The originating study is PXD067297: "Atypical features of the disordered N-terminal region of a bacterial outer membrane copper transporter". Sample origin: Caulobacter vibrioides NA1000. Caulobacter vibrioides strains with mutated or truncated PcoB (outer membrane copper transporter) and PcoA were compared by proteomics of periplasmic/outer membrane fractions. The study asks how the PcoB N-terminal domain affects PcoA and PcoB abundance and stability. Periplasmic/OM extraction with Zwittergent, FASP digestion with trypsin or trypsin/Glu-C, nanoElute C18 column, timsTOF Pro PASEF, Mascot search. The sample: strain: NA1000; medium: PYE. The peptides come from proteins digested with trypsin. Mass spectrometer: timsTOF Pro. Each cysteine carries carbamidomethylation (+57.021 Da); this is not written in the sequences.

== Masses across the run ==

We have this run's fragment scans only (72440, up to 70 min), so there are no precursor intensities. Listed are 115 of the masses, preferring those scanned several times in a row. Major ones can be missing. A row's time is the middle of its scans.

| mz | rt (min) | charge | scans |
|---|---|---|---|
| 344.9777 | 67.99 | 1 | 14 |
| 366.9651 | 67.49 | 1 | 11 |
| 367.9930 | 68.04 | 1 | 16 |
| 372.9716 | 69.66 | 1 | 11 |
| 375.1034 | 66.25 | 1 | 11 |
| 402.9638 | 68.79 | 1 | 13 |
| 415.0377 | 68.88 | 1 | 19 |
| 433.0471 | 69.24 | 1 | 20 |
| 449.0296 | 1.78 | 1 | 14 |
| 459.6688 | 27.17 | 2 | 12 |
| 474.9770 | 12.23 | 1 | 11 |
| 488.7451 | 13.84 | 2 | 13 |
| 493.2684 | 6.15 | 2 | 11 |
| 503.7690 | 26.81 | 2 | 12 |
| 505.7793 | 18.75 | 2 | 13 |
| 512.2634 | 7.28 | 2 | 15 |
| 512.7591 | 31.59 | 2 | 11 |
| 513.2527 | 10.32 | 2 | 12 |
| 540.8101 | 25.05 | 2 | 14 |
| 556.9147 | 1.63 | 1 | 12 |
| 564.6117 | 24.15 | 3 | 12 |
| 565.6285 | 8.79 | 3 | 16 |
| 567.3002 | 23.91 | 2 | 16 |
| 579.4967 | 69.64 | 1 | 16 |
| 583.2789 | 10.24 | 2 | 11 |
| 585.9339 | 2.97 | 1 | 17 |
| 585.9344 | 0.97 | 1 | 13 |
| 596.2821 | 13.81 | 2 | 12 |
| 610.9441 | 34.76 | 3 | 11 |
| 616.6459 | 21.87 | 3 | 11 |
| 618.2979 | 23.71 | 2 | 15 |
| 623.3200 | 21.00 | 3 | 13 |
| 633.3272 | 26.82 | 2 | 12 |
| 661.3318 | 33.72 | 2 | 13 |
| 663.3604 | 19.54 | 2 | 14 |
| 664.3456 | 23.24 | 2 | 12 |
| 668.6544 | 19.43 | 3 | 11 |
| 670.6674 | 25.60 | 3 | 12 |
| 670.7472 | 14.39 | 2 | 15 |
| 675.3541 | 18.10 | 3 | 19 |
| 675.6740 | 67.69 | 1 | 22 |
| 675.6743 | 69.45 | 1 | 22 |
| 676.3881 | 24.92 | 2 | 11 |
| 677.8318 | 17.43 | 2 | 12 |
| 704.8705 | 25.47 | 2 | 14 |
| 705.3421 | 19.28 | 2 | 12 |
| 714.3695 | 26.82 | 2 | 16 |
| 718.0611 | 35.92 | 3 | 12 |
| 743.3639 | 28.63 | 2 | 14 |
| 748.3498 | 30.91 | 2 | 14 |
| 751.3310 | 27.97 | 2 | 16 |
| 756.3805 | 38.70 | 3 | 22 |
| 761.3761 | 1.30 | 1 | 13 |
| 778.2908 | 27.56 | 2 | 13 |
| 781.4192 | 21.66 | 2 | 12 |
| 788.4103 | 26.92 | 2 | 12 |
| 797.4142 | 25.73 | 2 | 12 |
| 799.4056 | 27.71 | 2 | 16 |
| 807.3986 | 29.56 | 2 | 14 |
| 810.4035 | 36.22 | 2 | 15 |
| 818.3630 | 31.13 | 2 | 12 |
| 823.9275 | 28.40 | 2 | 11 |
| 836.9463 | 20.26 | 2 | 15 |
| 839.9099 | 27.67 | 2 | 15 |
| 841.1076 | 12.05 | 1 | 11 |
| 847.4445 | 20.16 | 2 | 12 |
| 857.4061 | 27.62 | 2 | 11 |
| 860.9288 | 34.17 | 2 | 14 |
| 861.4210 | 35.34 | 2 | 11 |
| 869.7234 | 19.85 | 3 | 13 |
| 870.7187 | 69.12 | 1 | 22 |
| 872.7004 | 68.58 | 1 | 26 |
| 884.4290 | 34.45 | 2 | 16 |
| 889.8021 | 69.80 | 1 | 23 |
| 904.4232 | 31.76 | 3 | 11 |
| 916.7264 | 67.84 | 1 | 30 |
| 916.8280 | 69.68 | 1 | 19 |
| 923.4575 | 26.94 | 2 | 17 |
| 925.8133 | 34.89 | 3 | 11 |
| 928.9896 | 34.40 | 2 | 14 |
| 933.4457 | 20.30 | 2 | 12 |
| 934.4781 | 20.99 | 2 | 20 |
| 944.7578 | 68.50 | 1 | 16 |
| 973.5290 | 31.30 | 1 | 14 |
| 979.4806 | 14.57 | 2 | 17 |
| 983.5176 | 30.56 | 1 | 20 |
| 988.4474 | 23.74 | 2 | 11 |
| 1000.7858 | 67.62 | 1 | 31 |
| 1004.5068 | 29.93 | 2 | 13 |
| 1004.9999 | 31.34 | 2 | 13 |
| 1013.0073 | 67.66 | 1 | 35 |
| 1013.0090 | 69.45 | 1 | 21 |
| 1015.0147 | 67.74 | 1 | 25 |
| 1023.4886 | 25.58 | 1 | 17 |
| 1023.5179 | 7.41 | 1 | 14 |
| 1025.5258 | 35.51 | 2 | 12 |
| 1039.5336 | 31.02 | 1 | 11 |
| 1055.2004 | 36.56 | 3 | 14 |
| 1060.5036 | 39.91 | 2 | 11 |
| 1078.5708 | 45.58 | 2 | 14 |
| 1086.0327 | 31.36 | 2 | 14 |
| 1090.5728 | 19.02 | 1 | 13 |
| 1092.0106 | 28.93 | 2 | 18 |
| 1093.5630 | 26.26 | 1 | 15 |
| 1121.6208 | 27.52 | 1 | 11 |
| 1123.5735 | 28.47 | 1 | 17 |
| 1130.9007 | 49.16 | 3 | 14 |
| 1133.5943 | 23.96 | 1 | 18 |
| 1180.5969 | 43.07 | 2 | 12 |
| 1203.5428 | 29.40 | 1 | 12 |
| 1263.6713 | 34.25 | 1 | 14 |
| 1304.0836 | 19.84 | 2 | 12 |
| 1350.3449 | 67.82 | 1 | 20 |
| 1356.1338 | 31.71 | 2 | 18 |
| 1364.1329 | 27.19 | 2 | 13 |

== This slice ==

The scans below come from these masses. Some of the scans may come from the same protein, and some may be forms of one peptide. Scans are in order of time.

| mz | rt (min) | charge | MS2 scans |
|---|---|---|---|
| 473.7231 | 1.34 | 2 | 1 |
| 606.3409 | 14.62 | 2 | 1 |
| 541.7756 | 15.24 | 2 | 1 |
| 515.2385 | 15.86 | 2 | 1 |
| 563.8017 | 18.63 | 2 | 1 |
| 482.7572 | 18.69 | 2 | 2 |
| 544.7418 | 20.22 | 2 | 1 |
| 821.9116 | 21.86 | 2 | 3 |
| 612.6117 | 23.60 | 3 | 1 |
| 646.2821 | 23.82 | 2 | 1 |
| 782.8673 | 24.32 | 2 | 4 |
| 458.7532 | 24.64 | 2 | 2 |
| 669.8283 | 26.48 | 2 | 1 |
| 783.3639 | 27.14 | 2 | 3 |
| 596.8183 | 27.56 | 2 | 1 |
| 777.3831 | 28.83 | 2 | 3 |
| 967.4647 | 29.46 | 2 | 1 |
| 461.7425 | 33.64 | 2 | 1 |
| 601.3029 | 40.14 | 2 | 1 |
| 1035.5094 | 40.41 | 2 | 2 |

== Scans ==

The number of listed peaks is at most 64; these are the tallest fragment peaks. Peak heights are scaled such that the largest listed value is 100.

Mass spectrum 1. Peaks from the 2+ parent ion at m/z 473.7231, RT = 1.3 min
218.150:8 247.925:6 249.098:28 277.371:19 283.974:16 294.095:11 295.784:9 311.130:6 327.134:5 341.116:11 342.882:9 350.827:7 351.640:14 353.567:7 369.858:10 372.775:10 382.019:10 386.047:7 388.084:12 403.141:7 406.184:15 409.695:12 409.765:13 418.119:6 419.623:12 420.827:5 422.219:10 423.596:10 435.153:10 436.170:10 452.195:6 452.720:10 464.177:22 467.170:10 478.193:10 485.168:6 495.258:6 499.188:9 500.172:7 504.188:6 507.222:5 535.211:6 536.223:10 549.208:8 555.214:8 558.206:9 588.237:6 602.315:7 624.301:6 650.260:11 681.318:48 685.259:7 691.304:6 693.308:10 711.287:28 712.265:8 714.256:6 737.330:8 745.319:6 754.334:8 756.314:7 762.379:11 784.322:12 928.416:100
Ion assignments: y2 at 218.150; b2-NH3 at 249.098; y7++ at 409.695; b4 at 452.195; int(GENY) at 464.177; int(ENYA) at 478.193; y4 at 495.258; b5-NH3 at 549.208; y5 at 624.301; y6 at 681.318; b6-H2O at 711.287; b6-NH3 at 712.265
Putative IDs:
- QHGENYAK, 99%

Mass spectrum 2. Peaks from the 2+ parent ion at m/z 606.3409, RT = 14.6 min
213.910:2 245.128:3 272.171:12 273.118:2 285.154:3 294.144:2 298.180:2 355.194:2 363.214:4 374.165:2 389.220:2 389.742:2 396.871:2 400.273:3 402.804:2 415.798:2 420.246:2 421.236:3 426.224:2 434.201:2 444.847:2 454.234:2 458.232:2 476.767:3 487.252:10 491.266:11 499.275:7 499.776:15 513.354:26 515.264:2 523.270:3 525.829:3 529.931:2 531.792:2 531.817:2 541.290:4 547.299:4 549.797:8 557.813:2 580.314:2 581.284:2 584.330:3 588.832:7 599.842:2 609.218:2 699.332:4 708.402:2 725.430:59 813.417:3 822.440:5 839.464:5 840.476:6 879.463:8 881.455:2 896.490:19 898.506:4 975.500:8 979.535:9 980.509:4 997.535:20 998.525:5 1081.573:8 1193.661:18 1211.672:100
Ion assignments: y2 at 272.171; int(TGN) at 273.118; b3-H2O at 298.180; b4-H2O at 355.194; y6++ at 363.214; int(TTGN) at 374.165; y3 at 400.273; y7++ at 420.246; b5 at 487.252; y9++ at 499.275; y4 at 513.354; y10-NH3++ at 541.290; y10++ at 549.797; b7 at 699.332; y6-NH3 at 708.402; y6 at 725.430; y7-NH3 at 822.440; y7 at 839.464; y8-NH3 at 879.463; y8 at 896.490; y9-H2O at 979.535; y9-NH3 at 980.509; y9 at 997.535; y10-NH3 at 1081.573; precursor at 1211.672
Putative IDs:
- LTTGNPDLKPR, 99%

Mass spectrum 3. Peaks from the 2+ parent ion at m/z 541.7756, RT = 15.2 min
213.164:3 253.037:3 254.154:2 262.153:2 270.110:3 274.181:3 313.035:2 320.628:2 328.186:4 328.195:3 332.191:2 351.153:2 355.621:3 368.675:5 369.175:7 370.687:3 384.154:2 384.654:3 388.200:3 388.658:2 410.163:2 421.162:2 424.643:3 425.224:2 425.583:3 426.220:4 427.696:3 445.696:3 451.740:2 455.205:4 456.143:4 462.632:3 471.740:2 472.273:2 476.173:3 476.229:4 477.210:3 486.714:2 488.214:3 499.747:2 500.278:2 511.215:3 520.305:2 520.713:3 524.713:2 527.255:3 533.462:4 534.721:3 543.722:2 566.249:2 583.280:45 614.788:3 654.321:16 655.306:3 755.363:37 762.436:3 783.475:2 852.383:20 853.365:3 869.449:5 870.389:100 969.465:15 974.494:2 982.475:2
Ion assignments: b2 at 213.164; y2 at 262.153; b3 at 328.186; y9-H2O++ at 476.229; b5 at 500.278; y5-NH3 at 566.249; y5 at 583.280; y6 at 654.321; y7 at 755.363; y8-H2O at 852.383; y8-NH3 at 853.365; y8 at 870.389; y9 at 969.465
Putative IDs:
- IVDTASAYSR, 99%

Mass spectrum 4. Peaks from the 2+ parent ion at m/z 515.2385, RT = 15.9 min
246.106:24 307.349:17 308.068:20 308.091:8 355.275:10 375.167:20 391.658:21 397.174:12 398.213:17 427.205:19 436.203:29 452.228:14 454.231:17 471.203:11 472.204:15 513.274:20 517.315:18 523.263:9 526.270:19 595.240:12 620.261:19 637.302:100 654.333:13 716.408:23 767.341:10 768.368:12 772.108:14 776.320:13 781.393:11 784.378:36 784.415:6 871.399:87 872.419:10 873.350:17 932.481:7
Ion assignments: b3 at 246.106; b4-H2O at 375.167; y8-H2O++ at 427.205; y8++ at 436.203; y4 at 452.228; y5 at 523.263; y6 at 637.302; y7-NH3 at 767.341; y7 at 784.378; y8 at 871.399
Putative IDs:
- SASFNAGYGR, 99%

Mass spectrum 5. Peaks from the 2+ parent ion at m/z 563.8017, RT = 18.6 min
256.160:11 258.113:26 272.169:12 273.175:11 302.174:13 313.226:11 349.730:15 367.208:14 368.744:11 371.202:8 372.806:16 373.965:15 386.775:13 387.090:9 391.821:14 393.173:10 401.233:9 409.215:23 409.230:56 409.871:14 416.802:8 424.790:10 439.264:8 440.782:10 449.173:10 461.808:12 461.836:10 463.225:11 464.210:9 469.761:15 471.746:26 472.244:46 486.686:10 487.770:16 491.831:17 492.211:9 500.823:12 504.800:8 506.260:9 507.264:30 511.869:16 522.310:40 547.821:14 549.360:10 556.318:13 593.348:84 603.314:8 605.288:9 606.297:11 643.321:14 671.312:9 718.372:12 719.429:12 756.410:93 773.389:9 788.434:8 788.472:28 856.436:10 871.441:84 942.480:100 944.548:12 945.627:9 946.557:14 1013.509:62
Ion assignments: b3 at 256.160; y2 at 272.169; y3 at 409.230; y8-NH3++ at 463.225; y8++ at 471.746; y9++ at 507.264; y4 at 522.310; y5 at 593.348; b6 at 605.288; b7 at 718.372; y6 at 756.410; y7 at 871.441; y8 at 942.480; y9 at 1013.509
Putative IDs:
- IAADYAIHPR, 99%

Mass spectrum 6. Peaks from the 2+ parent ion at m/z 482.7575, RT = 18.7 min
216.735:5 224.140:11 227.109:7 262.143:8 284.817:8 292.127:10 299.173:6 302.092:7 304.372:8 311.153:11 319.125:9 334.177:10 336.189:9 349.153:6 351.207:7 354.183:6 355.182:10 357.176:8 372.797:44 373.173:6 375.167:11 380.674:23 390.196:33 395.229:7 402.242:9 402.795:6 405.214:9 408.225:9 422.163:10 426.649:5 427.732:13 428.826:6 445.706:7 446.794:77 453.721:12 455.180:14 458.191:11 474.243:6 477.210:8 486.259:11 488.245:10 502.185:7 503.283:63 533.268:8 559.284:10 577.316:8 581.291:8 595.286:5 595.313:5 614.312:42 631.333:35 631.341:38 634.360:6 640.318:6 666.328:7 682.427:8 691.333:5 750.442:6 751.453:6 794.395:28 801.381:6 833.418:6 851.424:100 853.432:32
Ion assignments: y2 at 262.143; b3 at 334.177; int(GYQ) at 349.153; int(IQD) at 357.176; y3-NH3 at 373.173; y3 at 390.196; int(YQI) at 405.214; precursor-NH3++ at 474.243; y4-NH3 at 486.259; y4 at 503.283; int(YQIQ) at 533.268; y5-NH3 at 614.312; y5 at 631.341; y6 at 794.395; b7-NH3 at 801.381; y7-H2O at 833.418; y7 at 851.424
Putative IDs:
- LGYQIQDK, 99%

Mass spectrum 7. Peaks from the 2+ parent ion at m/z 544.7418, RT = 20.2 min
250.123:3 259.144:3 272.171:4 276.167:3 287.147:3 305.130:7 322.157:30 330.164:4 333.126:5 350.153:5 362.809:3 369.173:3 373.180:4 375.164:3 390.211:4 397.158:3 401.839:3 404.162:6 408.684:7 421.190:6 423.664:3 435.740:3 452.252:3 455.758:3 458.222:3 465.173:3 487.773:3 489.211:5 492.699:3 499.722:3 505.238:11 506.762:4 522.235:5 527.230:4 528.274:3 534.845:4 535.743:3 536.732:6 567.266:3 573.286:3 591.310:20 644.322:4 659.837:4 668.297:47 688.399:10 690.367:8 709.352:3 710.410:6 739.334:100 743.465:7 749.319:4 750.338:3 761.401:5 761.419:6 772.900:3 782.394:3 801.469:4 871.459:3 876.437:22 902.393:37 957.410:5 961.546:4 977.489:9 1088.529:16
Ion assignments: y2-NH3 at 259.144; y2 at 276.167; a2 at 322.157; b2 at 350.153; y3-NH3 at 373.180; y3 at 390.211; b3 at 421.190; y4 at 505.238; precursor-H2O++ at 535.743; y5 at 668.297; y6 at 739.334; y7 at 902.393
Putative IDs:
- WYAYDNTR, 99%

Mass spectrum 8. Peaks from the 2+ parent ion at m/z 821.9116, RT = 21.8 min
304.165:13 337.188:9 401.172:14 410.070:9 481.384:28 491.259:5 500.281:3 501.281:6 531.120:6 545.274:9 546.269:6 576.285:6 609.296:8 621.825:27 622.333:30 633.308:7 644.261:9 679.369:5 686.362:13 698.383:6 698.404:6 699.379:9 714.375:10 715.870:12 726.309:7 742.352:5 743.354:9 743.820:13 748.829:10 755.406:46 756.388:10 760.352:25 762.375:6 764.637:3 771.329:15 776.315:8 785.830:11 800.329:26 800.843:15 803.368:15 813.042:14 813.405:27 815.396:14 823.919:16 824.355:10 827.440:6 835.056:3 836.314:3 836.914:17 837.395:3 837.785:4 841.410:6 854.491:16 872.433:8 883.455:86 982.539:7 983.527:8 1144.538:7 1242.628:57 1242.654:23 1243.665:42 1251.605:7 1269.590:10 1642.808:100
Ion assignments: y2 at 304.165; b4 at 401.172; y4 at 500.281; int(PYVGAG) at 545.274; y12++ at 621.825; b6-NH3 at 644.261; y6 at 698.383; y14++ at 714.375; b7-H2O at 742.352; y7 at 755.406; y15-NH3++ at 756.388; b7 at 760.352; precursor-NH3++ at 813.405; y9 at 883.455; y10 at 982.539; y12 at 1242.654; precursor at 1642.808
Putative IDs:
- NTGQPYVGAGPTPVER, 99%

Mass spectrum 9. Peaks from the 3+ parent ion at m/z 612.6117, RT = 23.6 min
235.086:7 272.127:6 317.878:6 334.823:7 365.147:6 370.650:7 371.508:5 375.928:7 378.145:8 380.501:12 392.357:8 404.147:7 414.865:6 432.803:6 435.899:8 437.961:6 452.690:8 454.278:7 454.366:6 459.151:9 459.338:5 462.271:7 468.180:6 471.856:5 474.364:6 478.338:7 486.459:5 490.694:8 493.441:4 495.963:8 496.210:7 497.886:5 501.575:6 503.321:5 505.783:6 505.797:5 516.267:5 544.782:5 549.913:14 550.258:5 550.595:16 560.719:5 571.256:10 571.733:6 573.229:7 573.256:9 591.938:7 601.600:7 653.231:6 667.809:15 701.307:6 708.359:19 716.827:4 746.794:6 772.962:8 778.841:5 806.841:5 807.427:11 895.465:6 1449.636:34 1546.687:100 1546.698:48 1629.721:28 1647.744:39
Ion assignments: b3-H2O at 272.127; int(PDMD) at 459.151; y10++ at 516.267; y11++ at 544.782; int(PDMDGH) at 653.231; y13++ at 667.809; y7 at 708.359; y8 at 807.427; y14 at 1449.636; y15 at 1546.698; y16-H2O at 1629.721; y16 at 1647.744
Putative IDs:
- TSTPDMDGHSVGGSVNFK, 90%

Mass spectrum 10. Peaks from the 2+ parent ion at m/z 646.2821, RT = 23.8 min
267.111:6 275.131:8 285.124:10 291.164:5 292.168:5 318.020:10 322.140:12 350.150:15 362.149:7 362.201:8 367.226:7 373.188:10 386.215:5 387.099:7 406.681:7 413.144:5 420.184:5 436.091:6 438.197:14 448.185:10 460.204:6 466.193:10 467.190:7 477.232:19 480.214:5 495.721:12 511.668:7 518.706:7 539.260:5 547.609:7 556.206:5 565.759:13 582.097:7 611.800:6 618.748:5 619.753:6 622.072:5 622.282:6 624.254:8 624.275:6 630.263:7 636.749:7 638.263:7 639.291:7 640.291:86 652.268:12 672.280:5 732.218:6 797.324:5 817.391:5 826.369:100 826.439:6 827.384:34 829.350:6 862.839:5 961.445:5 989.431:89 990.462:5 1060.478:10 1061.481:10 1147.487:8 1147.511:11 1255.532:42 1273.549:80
Ion assignments: y3 at 291.164; int(SAY) at 322.140; int(YW) at 350.150; y4 at 362.201; a5 at 438.197; b5-H2O at 448.185; y5-NH3 at 460.204; b5 at 466.193; y5 at 477.232; y6-H2O at 622.282; a6 at 624.275; y6 at 640.291; b6 at 652.268; b7-H2O at 797.324; y7 at 826.369; y8 at 989.431; y9 at 1060.478; y9 iso1 at 1061.481; y10 at 1147.511
Putative IDs:
- GSSAYWYDASGK, 99%

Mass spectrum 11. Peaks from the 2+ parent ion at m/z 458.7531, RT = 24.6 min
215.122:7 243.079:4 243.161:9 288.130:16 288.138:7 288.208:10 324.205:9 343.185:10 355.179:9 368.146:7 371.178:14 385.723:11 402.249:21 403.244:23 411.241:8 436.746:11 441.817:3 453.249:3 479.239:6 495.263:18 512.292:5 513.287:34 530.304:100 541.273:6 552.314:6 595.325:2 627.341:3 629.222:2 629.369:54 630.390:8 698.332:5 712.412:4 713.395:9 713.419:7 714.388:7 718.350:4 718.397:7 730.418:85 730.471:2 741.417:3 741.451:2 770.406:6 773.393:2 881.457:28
Ion assignments: b2 at 288.138; y2 at 288.208; y4 at 402.249; y5-NH3 at 513.287; y5 at 530.304; y6 at 629.369; y7-H2O at 712.412; y7-NH3 at 713.395; y7 at 730.418
Putative IDs:
- WTVQGGLR, 99%

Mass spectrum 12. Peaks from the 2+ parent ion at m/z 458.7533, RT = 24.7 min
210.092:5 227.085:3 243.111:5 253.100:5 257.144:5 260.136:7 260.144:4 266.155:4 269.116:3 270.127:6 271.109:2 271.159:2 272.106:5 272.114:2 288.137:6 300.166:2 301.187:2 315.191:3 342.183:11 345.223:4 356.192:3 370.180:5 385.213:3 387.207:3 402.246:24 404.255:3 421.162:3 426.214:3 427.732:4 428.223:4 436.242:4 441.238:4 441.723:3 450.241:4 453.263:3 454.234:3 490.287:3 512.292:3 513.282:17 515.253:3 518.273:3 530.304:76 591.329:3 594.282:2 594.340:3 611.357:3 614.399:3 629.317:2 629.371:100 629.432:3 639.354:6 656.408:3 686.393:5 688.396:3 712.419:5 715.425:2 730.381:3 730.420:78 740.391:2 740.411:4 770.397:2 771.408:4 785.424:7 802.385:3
Same precursor as scan 11 and at about the same time. Recurring here: scan 11's b2, y4, y5, y6 and y7.
Ion assignments: y5-NH3++ at 257.144; a2 at 260.136; b2-H2O at 270.127; b2 at 288.137; y6++ at 315.191; y3 at 345.223; int(QGGL) at 356.192; y4-NH3 at 385.213; b3 at 387.207; y4 at 402.246; precursor-NH3++ at 450.241; y5-NH3 at 513.282; b4 at 515.253; y5 at 530.304; y6 at 629.371; y7-H2O at 712.419; y7 at 730.420
Putative IDs:
- WTVQGGLR, 99%

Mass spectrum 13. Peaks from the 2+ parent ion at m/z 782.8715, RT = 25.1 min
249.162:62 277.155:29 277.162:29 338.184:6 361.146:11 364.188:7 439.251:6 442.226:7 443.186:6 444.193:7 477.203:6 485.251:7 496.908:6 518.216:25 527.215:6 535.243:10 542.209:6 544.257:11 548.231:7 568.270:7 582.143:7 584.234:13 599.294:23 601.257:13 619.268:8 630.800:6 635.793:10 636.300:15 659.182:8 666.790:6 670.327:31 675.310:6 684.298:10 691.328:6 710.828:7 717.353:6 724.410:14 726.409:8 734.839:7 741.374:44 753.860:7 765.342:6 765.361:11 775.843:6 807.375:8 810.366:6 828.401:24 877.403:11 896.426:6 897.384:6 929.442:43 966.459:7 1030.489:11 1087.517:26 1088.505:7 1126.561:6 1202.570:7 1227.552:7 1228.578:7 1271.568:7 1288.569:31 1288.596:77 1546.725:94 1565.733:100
Ion assignments: a2 at 249.162; b2 at 277.155; y2 at 338.184; b3 at 364.188; y3 at 485.251; b5-NH3 at 518.216; b5 at 535.243; y10++ at 544.257; y4 at 599.294; b6-NH3 at 619.268; y12-H2O++ at 635.793; b6 at 636.300; y5 at 670.327; y6 at 741.374; y7 at 828.401; b9-H2O at 877.403; y8 at 929.442; b10 at 966.459; y9 at 1030.489; y10 at 1087.517; b12 at 1227.552; y12-NH3 at 1271.568; y12 at 1288.596
Putative IDs:
- YISNGTTSAANFYR, 99%

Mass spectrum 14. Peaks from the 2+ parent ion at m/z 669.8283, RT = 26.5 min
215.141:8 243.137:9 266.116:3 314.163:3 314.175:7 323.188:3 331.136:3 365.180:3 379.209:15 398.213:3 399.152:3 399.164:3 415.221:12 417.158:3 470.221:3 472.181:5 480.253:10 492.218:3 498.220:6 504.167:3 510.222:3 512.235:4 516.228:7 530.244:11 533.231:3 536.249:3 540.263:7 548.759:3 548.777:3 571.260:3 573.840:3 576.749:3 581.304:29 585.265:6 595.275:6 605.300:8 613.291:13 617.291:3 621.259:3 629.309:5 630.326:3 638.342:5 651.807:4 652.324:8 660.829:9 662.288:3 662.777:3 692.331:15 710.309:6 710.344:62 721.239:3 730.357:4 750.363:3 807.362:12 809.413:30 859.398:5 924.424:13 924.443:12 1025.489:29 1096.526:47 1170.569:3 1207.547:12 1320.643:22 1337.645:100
Ion assignments: a2 at 215.141; b2 at 243.137; b3 at 314.175; y3 at 379.209; b4 at 415.221; int(EATD) at 417.158; y4 at 480.253; b5-H2O at 512.235; b5 at 530.244; y10-NH3++ at 540.263; y10++ at 548.759; y5 at 581.304; y11++ at 613.291; b6 at 629.309; precursor-H2O++ at 660.829; y6-H2O at 692.331; y6 at 710.344; y7 at 809.413; b8 at 859.398; y8 at 924.443; y9 at 1025.489; y10 at 1096.526; y11-H2O at 1207.547
Putative IDs:
- LEATDVETTGFR, 99%

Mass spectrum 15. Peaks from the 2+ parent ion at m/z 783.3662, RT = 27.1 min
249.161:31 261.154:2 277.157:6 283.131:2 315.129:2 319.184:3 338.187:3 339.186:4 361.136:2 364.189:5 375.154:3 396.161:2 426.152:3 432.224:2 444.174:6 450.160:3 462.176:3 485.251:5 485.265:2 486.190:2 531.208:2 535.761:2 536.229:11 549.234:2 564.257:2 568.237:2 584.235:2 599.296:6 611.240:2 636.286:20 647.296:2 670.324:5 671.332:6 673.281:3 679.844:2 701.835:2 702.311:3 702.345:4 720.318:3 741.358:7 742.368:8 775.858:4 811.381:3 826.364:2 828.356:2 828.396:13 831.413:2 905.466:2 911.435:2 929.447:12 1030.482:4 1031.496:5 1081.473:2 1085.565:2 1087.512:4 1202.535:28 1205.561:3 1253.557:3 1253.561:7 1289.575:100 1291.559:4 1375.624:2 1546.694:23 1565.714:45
Relative to scan 13, this peptide measures about 0.99 Da heavier. The peaks in common include that scan's y3, y4, y5, y6, y7, y8, y9 and y10. Shifted by that mass: scan 13's b5 to 536.229, y12 to 1289.575.
Ion assignments: a2 at 249.161; b2 at 277.157; y2 at 338.187; int(SN(+0.98)GT) at 361.136; b3 at 364.189; y3 at 485.251; b5 at 536.229; y4 at 599.296; y12-H2O++ at 636.286; y5 at 670.324; y13++ at 701.835; b7-H2O at 720.318; y6 at 741.358; y7-NH3 at 811.381; y7 at 828.396; y8-H2O at 911.435; y8 at 929.447; y9 at 1030.482; b11 at 1081.473; y10 at 1087.512; y11 at 1202.535; y12 at 1289.575; precursor at 1565.714
Putative IDs:
- YISN(+0.98)GTTSAANFYR, 99%

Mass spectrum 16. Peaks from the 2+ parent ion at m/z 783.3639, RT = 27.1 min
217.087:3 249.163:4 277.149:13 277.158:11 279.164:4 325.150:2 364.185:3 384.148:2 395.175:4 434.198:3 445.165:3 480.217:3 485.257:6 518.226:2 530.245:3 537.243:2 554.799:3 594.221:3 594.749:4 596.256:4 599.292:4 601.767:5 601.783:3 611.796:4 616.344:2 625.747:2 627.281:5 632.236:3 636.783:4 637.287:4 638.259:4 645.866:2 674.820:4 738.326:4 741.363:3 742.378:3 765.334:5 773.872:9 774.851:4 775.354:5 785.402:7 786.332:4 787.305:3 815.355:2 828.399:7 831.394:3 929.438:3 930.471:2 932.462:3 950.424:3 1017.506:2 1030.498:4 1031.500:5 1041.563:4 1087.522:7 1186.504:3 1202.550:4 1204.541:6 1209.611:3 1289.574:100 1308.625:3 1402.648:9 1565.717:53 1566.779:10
Same precursor as scan 15 and at about the same time. Recurring here: that scan's y4, y6, y7, y8, y9, y10, y11 and y12.
Ion assignments: a2 at 249.163; b2 at 277.158; b3 at 364.185; y3 at 485.257; b5-H2O at 518.226; y4 at 599.292; y11++ at 601.783; y12-NH3++ at 636.783; b6 at 637.287; b7 at 738.326; y6 at 741.363; precursor-NH3++ at 774.851; precursor-NH3++ iso1 at 775.354; y7 at 828.399; y8 at 929.438; b10-NH3 at 950.424; y9 at 1030.498; y9 iso1 at 1031.500; y10 at 1087.522; y11 at 1202.550; y12 at 1289.574; y13 at 1402.648; precursor at 1565.717
Putative IDs:
- YISN(+0.98)GTTSAANFYR, 99%

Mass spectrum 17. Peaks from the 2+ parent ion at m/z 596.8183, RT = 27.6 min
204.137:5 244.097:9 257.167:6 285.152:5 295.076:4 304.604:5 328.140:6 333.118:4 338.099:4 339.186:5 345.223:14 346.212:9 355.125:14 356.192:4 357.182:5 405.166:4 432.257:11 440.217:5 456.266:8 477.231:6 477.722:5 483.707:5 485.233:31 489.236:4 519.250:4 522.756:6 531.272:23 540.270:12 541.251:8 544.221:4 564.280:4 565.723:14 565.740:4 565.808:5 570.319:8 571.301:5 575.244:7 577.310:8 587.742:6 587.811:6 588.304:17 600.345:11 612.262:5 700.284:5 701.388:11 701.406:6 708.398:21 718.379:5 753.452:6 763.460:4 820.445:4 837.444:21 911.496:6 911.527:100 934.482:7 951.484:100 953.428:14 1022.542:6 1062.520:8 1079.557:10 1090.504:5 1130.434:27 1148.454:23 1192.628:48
Ion assignments: y3 at 345.223; b3 at 356.192; y4 at 432.257; b4 at 485.233; y9-H2O++ at 531.272; y9++ at 540.270; y5-H2O at 577.310; precursor-H2O++ at 587.811; precursor-NH3++ at 588.304; y6 at 708.398; y7 at 837.444; y8 at 951.484; y9-NH3 at 1062.520; precursor at 1192.628
Putative IDs:
- IQNEIYSLGR, 99%

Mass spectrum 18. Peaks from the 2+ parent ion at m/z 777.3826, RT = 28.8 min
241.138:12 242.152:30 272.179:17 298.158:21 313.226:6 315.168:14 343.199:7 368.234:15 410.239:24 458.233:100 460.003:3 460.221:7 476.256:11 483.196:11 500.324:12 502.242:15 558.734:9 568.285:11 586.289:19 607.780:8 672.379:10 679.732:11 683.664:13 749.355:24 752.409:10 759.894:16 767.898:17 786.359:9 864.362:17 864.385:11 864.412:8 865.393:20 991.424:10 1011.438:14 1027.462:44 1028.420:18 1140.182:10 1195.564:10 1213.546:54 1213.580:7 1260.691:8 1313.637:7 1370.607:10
Ion assignments: b3 at 242.152; int(AGVS) at 315.168; int(GVSV) at 343.199; b5-H2O at 410.239; y4 at 458.233; y5-H2O at 568.285; y5 at 586.289; b7-H2O at 672.379; y6 at 749.355; y7 at 864.385; y8 at 1027.462; y10 at 1213.546
Putative IDs:
- IAGVSVYDYQGEPR, 99%

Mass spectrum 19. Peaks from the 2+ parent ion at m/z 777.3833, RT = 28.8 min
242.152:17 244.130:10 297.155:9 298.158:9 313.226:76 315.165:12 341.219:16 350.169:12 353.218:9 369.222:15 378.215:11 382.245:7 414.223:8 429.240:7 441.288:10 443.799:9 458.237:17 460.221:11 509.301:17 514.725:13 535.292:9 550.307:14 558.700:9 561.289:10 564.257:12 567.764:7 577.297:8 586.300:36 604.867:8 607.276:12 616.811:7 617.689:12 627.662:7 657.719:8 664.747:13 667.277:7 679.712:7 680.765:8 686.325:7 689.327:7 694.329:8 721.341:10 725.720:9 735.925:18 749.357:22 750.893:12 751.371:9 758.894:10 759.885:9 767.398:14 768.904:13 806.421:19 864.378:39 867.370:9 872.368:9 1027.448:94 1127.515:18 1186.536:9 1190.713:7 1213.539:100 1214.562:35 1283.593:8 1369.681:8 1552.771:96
The same precursor as scan 18 and at about the same time. Shared peaks include that scan's b3, y4, y5, y6, y7, y8 and y10.
Ion assignments: b3 at 242.152; int(GVS) at 244.130; a4 at 313.226; int(AGVS) at 315.165; b4 at 341.219; int(SVY) at 350.169; y4 at 458.237; b6-H2O at 509.301; y5 at 586.300; y10++ at 607.276; y6 at 749.357; y7 at 864.378; y8 at 1027.448; y10 at 1213.539
Putative IDs:
- IAGVSVYDYQGEPR, 99%

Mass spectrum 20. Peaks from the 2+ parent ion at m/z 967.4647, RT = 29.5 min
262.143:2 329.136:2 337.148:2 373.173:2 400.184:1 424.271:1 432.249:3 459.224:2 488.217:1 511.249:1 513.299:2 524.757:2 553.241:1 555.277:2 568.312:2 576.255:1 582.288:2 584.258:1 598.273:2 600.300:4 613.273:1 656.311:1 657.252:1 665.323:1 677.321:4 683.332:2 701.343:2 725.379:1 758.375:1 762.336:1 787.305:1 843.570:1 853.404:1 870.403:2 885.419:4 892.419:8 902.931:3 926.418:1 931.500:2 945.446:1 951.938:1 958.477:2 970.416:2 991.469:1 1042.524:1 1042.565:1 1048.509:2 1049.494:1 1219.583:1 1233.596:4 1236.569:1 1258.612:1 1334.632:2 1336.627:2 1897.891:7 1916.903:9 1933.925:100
Ion assignments: y2 at 262.143; b4 at 373.173; y4 at 432.249; y10++ at 524.757; b6-H2O at 582.288; b6 at 600.300; y6 at 677.321; b7-H2O at 683.332; b7 at 701.343; b8 at 758.375; y17++ at 853.404; y8 at 892.419; b10-NH3 at 926.418; precursor-H2O++ at 958.477; y9 at 991.469; b11 at 1042.524; y10 at 1048.509; y12 at 1233.596; y13 at 1334.632; precursor at 1933.925
Putative IDs:
- IDGSNLTGQGVNTNMGLDK, 99%

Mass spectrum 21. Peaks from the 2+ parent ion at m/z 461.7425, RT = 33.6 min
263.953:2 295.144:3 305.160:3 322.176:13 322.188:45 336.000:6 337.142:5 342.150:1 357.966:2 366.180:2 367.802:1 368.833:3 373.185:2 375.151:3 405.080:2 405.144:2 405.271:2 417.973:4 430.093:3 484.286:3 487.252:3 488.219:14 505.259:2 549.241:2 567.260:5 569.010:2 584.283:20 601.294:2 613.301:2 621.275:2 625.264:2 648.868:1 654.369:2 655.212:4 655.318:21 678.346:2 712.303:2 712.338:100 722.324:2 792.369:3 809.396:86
Ion assignments: y2-NH3 at 305.160; y2 at 322.188; int(PGAF) at 373.185; y4-NH3 at 567.260; y4 at 584.283; b6 at 601.294; y5 at 655.318; y6 at 712.338; y7-NH3 at 792.369; y7 at 809.396
Putative IDs:
- IPGAFDFR, 99%

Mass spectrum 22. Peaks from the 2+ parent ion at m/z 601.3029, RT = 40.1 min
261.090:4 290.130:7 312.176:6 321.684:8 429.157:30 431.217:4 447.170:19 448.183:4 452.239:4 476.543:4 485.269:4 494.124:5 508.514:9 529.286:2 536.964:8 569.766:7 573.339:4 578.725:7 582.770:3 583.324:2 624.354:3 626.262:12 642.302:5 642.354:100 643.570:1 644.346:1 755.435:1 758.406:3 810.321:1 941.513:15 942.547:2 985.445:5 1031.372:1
Ion assignments: b2 at 261.090; y5++ at 321.684; b3-H2O at 429.157; b3 at 447.170; y5-H2O at 624.354; y5 at 642.354; y6 at 755.435; y7 at 941.513
Putative IDs:
- EMWIPQLER, 90%

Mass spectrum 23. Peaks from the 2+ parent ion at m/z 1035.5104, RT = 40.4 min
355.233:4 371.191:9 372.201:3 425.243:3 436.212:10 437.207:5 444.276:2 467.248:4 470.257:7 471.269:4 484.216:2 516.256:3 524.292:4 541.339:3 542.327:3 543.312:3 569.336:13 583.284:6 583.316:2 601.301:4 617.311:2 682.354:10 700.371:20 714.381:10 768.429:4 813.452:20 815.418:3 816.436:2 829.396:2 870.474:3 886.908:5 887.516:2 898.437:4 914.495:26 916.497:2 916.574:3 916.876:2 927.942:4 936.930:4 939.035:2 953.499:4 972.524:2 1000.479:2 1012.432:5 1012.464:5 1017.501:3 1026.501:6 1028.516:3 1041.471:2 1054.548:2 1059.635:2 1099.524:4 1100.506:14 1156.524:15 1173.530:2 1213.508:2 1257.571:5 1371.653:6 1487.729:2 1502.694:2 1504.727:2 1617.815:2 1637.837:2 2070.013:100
Ion assignments: int(VVDG) at 371.191; y4 at 436.212; b5 at 470.257; b6 at 569.336; y5 at 583.284; y6 at 682.354; b7 at 700.371; b8 at 813.452; y16++ at 829.396; y17++ at 886.908; b9 at 914.495; y18-NH3++ at 927.942; b10-H2O at 953.499; y9 at 1012.464; precursor-H2O++ at 1026.501; y11 at 1156.524; y12 at 1257.571; b14-NH3 at 1371.653; b15 at 1487.729; b16-NH3 at 1617.815; precursor at 2070.013
Putative IDs:
- VVVDGVMLTGSDQSVFSSSR, 99%

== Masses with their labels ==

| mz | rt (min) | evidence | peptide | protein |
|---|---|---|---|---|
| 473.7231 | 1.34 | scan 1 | QHGENYAK | TonB-dependent receptor (A0A0H3C7M0) |
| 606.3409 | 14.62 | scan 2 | LTTGNPDLKPR | TonB-dependent receptor (A0A0H3C7M0) |
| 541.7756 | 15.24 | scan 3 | IVDTASAYSR | TonB-dependent receptor (A0A0H3C7M0) |
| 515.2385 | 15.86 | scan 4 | SASFNAGYGR | hfaA |
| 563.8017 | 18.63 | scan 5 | IAADYAIHPR | dTDP-4-dehydrorhamnose reductase (A0A0H3C6R2) |
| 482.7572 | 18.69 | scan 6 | LGYQIQDK | TonB-dependent receptor (A0A0H3C7M0) |
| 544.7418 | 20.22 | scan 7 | WYAYDNTR | TonB-dependent receptor (A0A0H3C7M0) |
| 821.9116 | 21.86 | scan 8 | NTGQPYVGAGPTPVER | TonB-dependent receptor (A0A0H3C7M0) |
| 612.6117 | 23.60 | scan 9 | TSTPDMDGHSVGGSVNFK | TonB-dependent receptor (A0A0H3C7M0) |
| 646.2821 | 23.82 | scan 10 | GSSAYWYDASGK | TonB-dependent receptor (A0A0H3C7M0) |
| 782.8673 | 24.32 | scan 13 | YISNGTTSAANFYR | TonB-dependent receptor (A0A0H3C7M0) |
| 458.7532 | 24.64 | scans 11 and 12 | WTVQGGLR | TonB-dependent receptor (A0A0H3C7M0) |
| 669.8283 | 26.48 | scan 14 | LEATDVETTGFR | TonB-dependent receptor (A0A0H3C7M0) |
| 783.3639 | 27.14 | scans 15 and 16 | YISN(+0.98)GTTSAANFYR | TonB-dependent receptor (A0A0H3C7M0) |
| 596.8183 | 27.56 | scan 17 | IQNEIYSLGR | TonB-dependent receptor (A0A0H3C7M0) |
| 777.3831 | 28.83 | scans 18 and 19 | IAGVSVYDYQGEPR | TonB-dependent receptor (A0A0H3C7M0) |
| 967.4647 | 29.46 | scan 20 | IDGSNLTGQGVNTNMGLDK | TonB-dependent receptor (A0A0H3C7M0) |
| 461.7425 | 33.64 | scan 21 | IPGAFDFR | TonB-dependent receptor (A0A0H3C7M0) |
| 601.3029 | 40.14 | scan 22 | EMWIPQLER | TonB-dependent receptor (A0A0H3C7M0) |
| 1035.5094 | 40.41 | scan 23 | VVVDGVMLTGSDQSVFSSSR | hfaA |

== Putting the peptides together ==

- Scans 1, 2, 3, 6, 7, 8, 9, 10, 11, 12, 13, 14, 15, 16, 17, 18, 19, 20, 21 and 22: 16 peptides of TonB-dependent receptor (CCNA_01869, A0A0H3C7M0). These scans cover residues 81-94, 149-174, 184-191, 228-264, 266-273, 475-482, 533-542, 564-583, 654-664, 693-702, 815-828 and 854-872 of its 893 residues.
- Scans 4 and 23: 2 peptides of Holdfast attachment protein A (hfaA, P27342). These scans cover residues 35-44 and 65-84 of its 147 residues.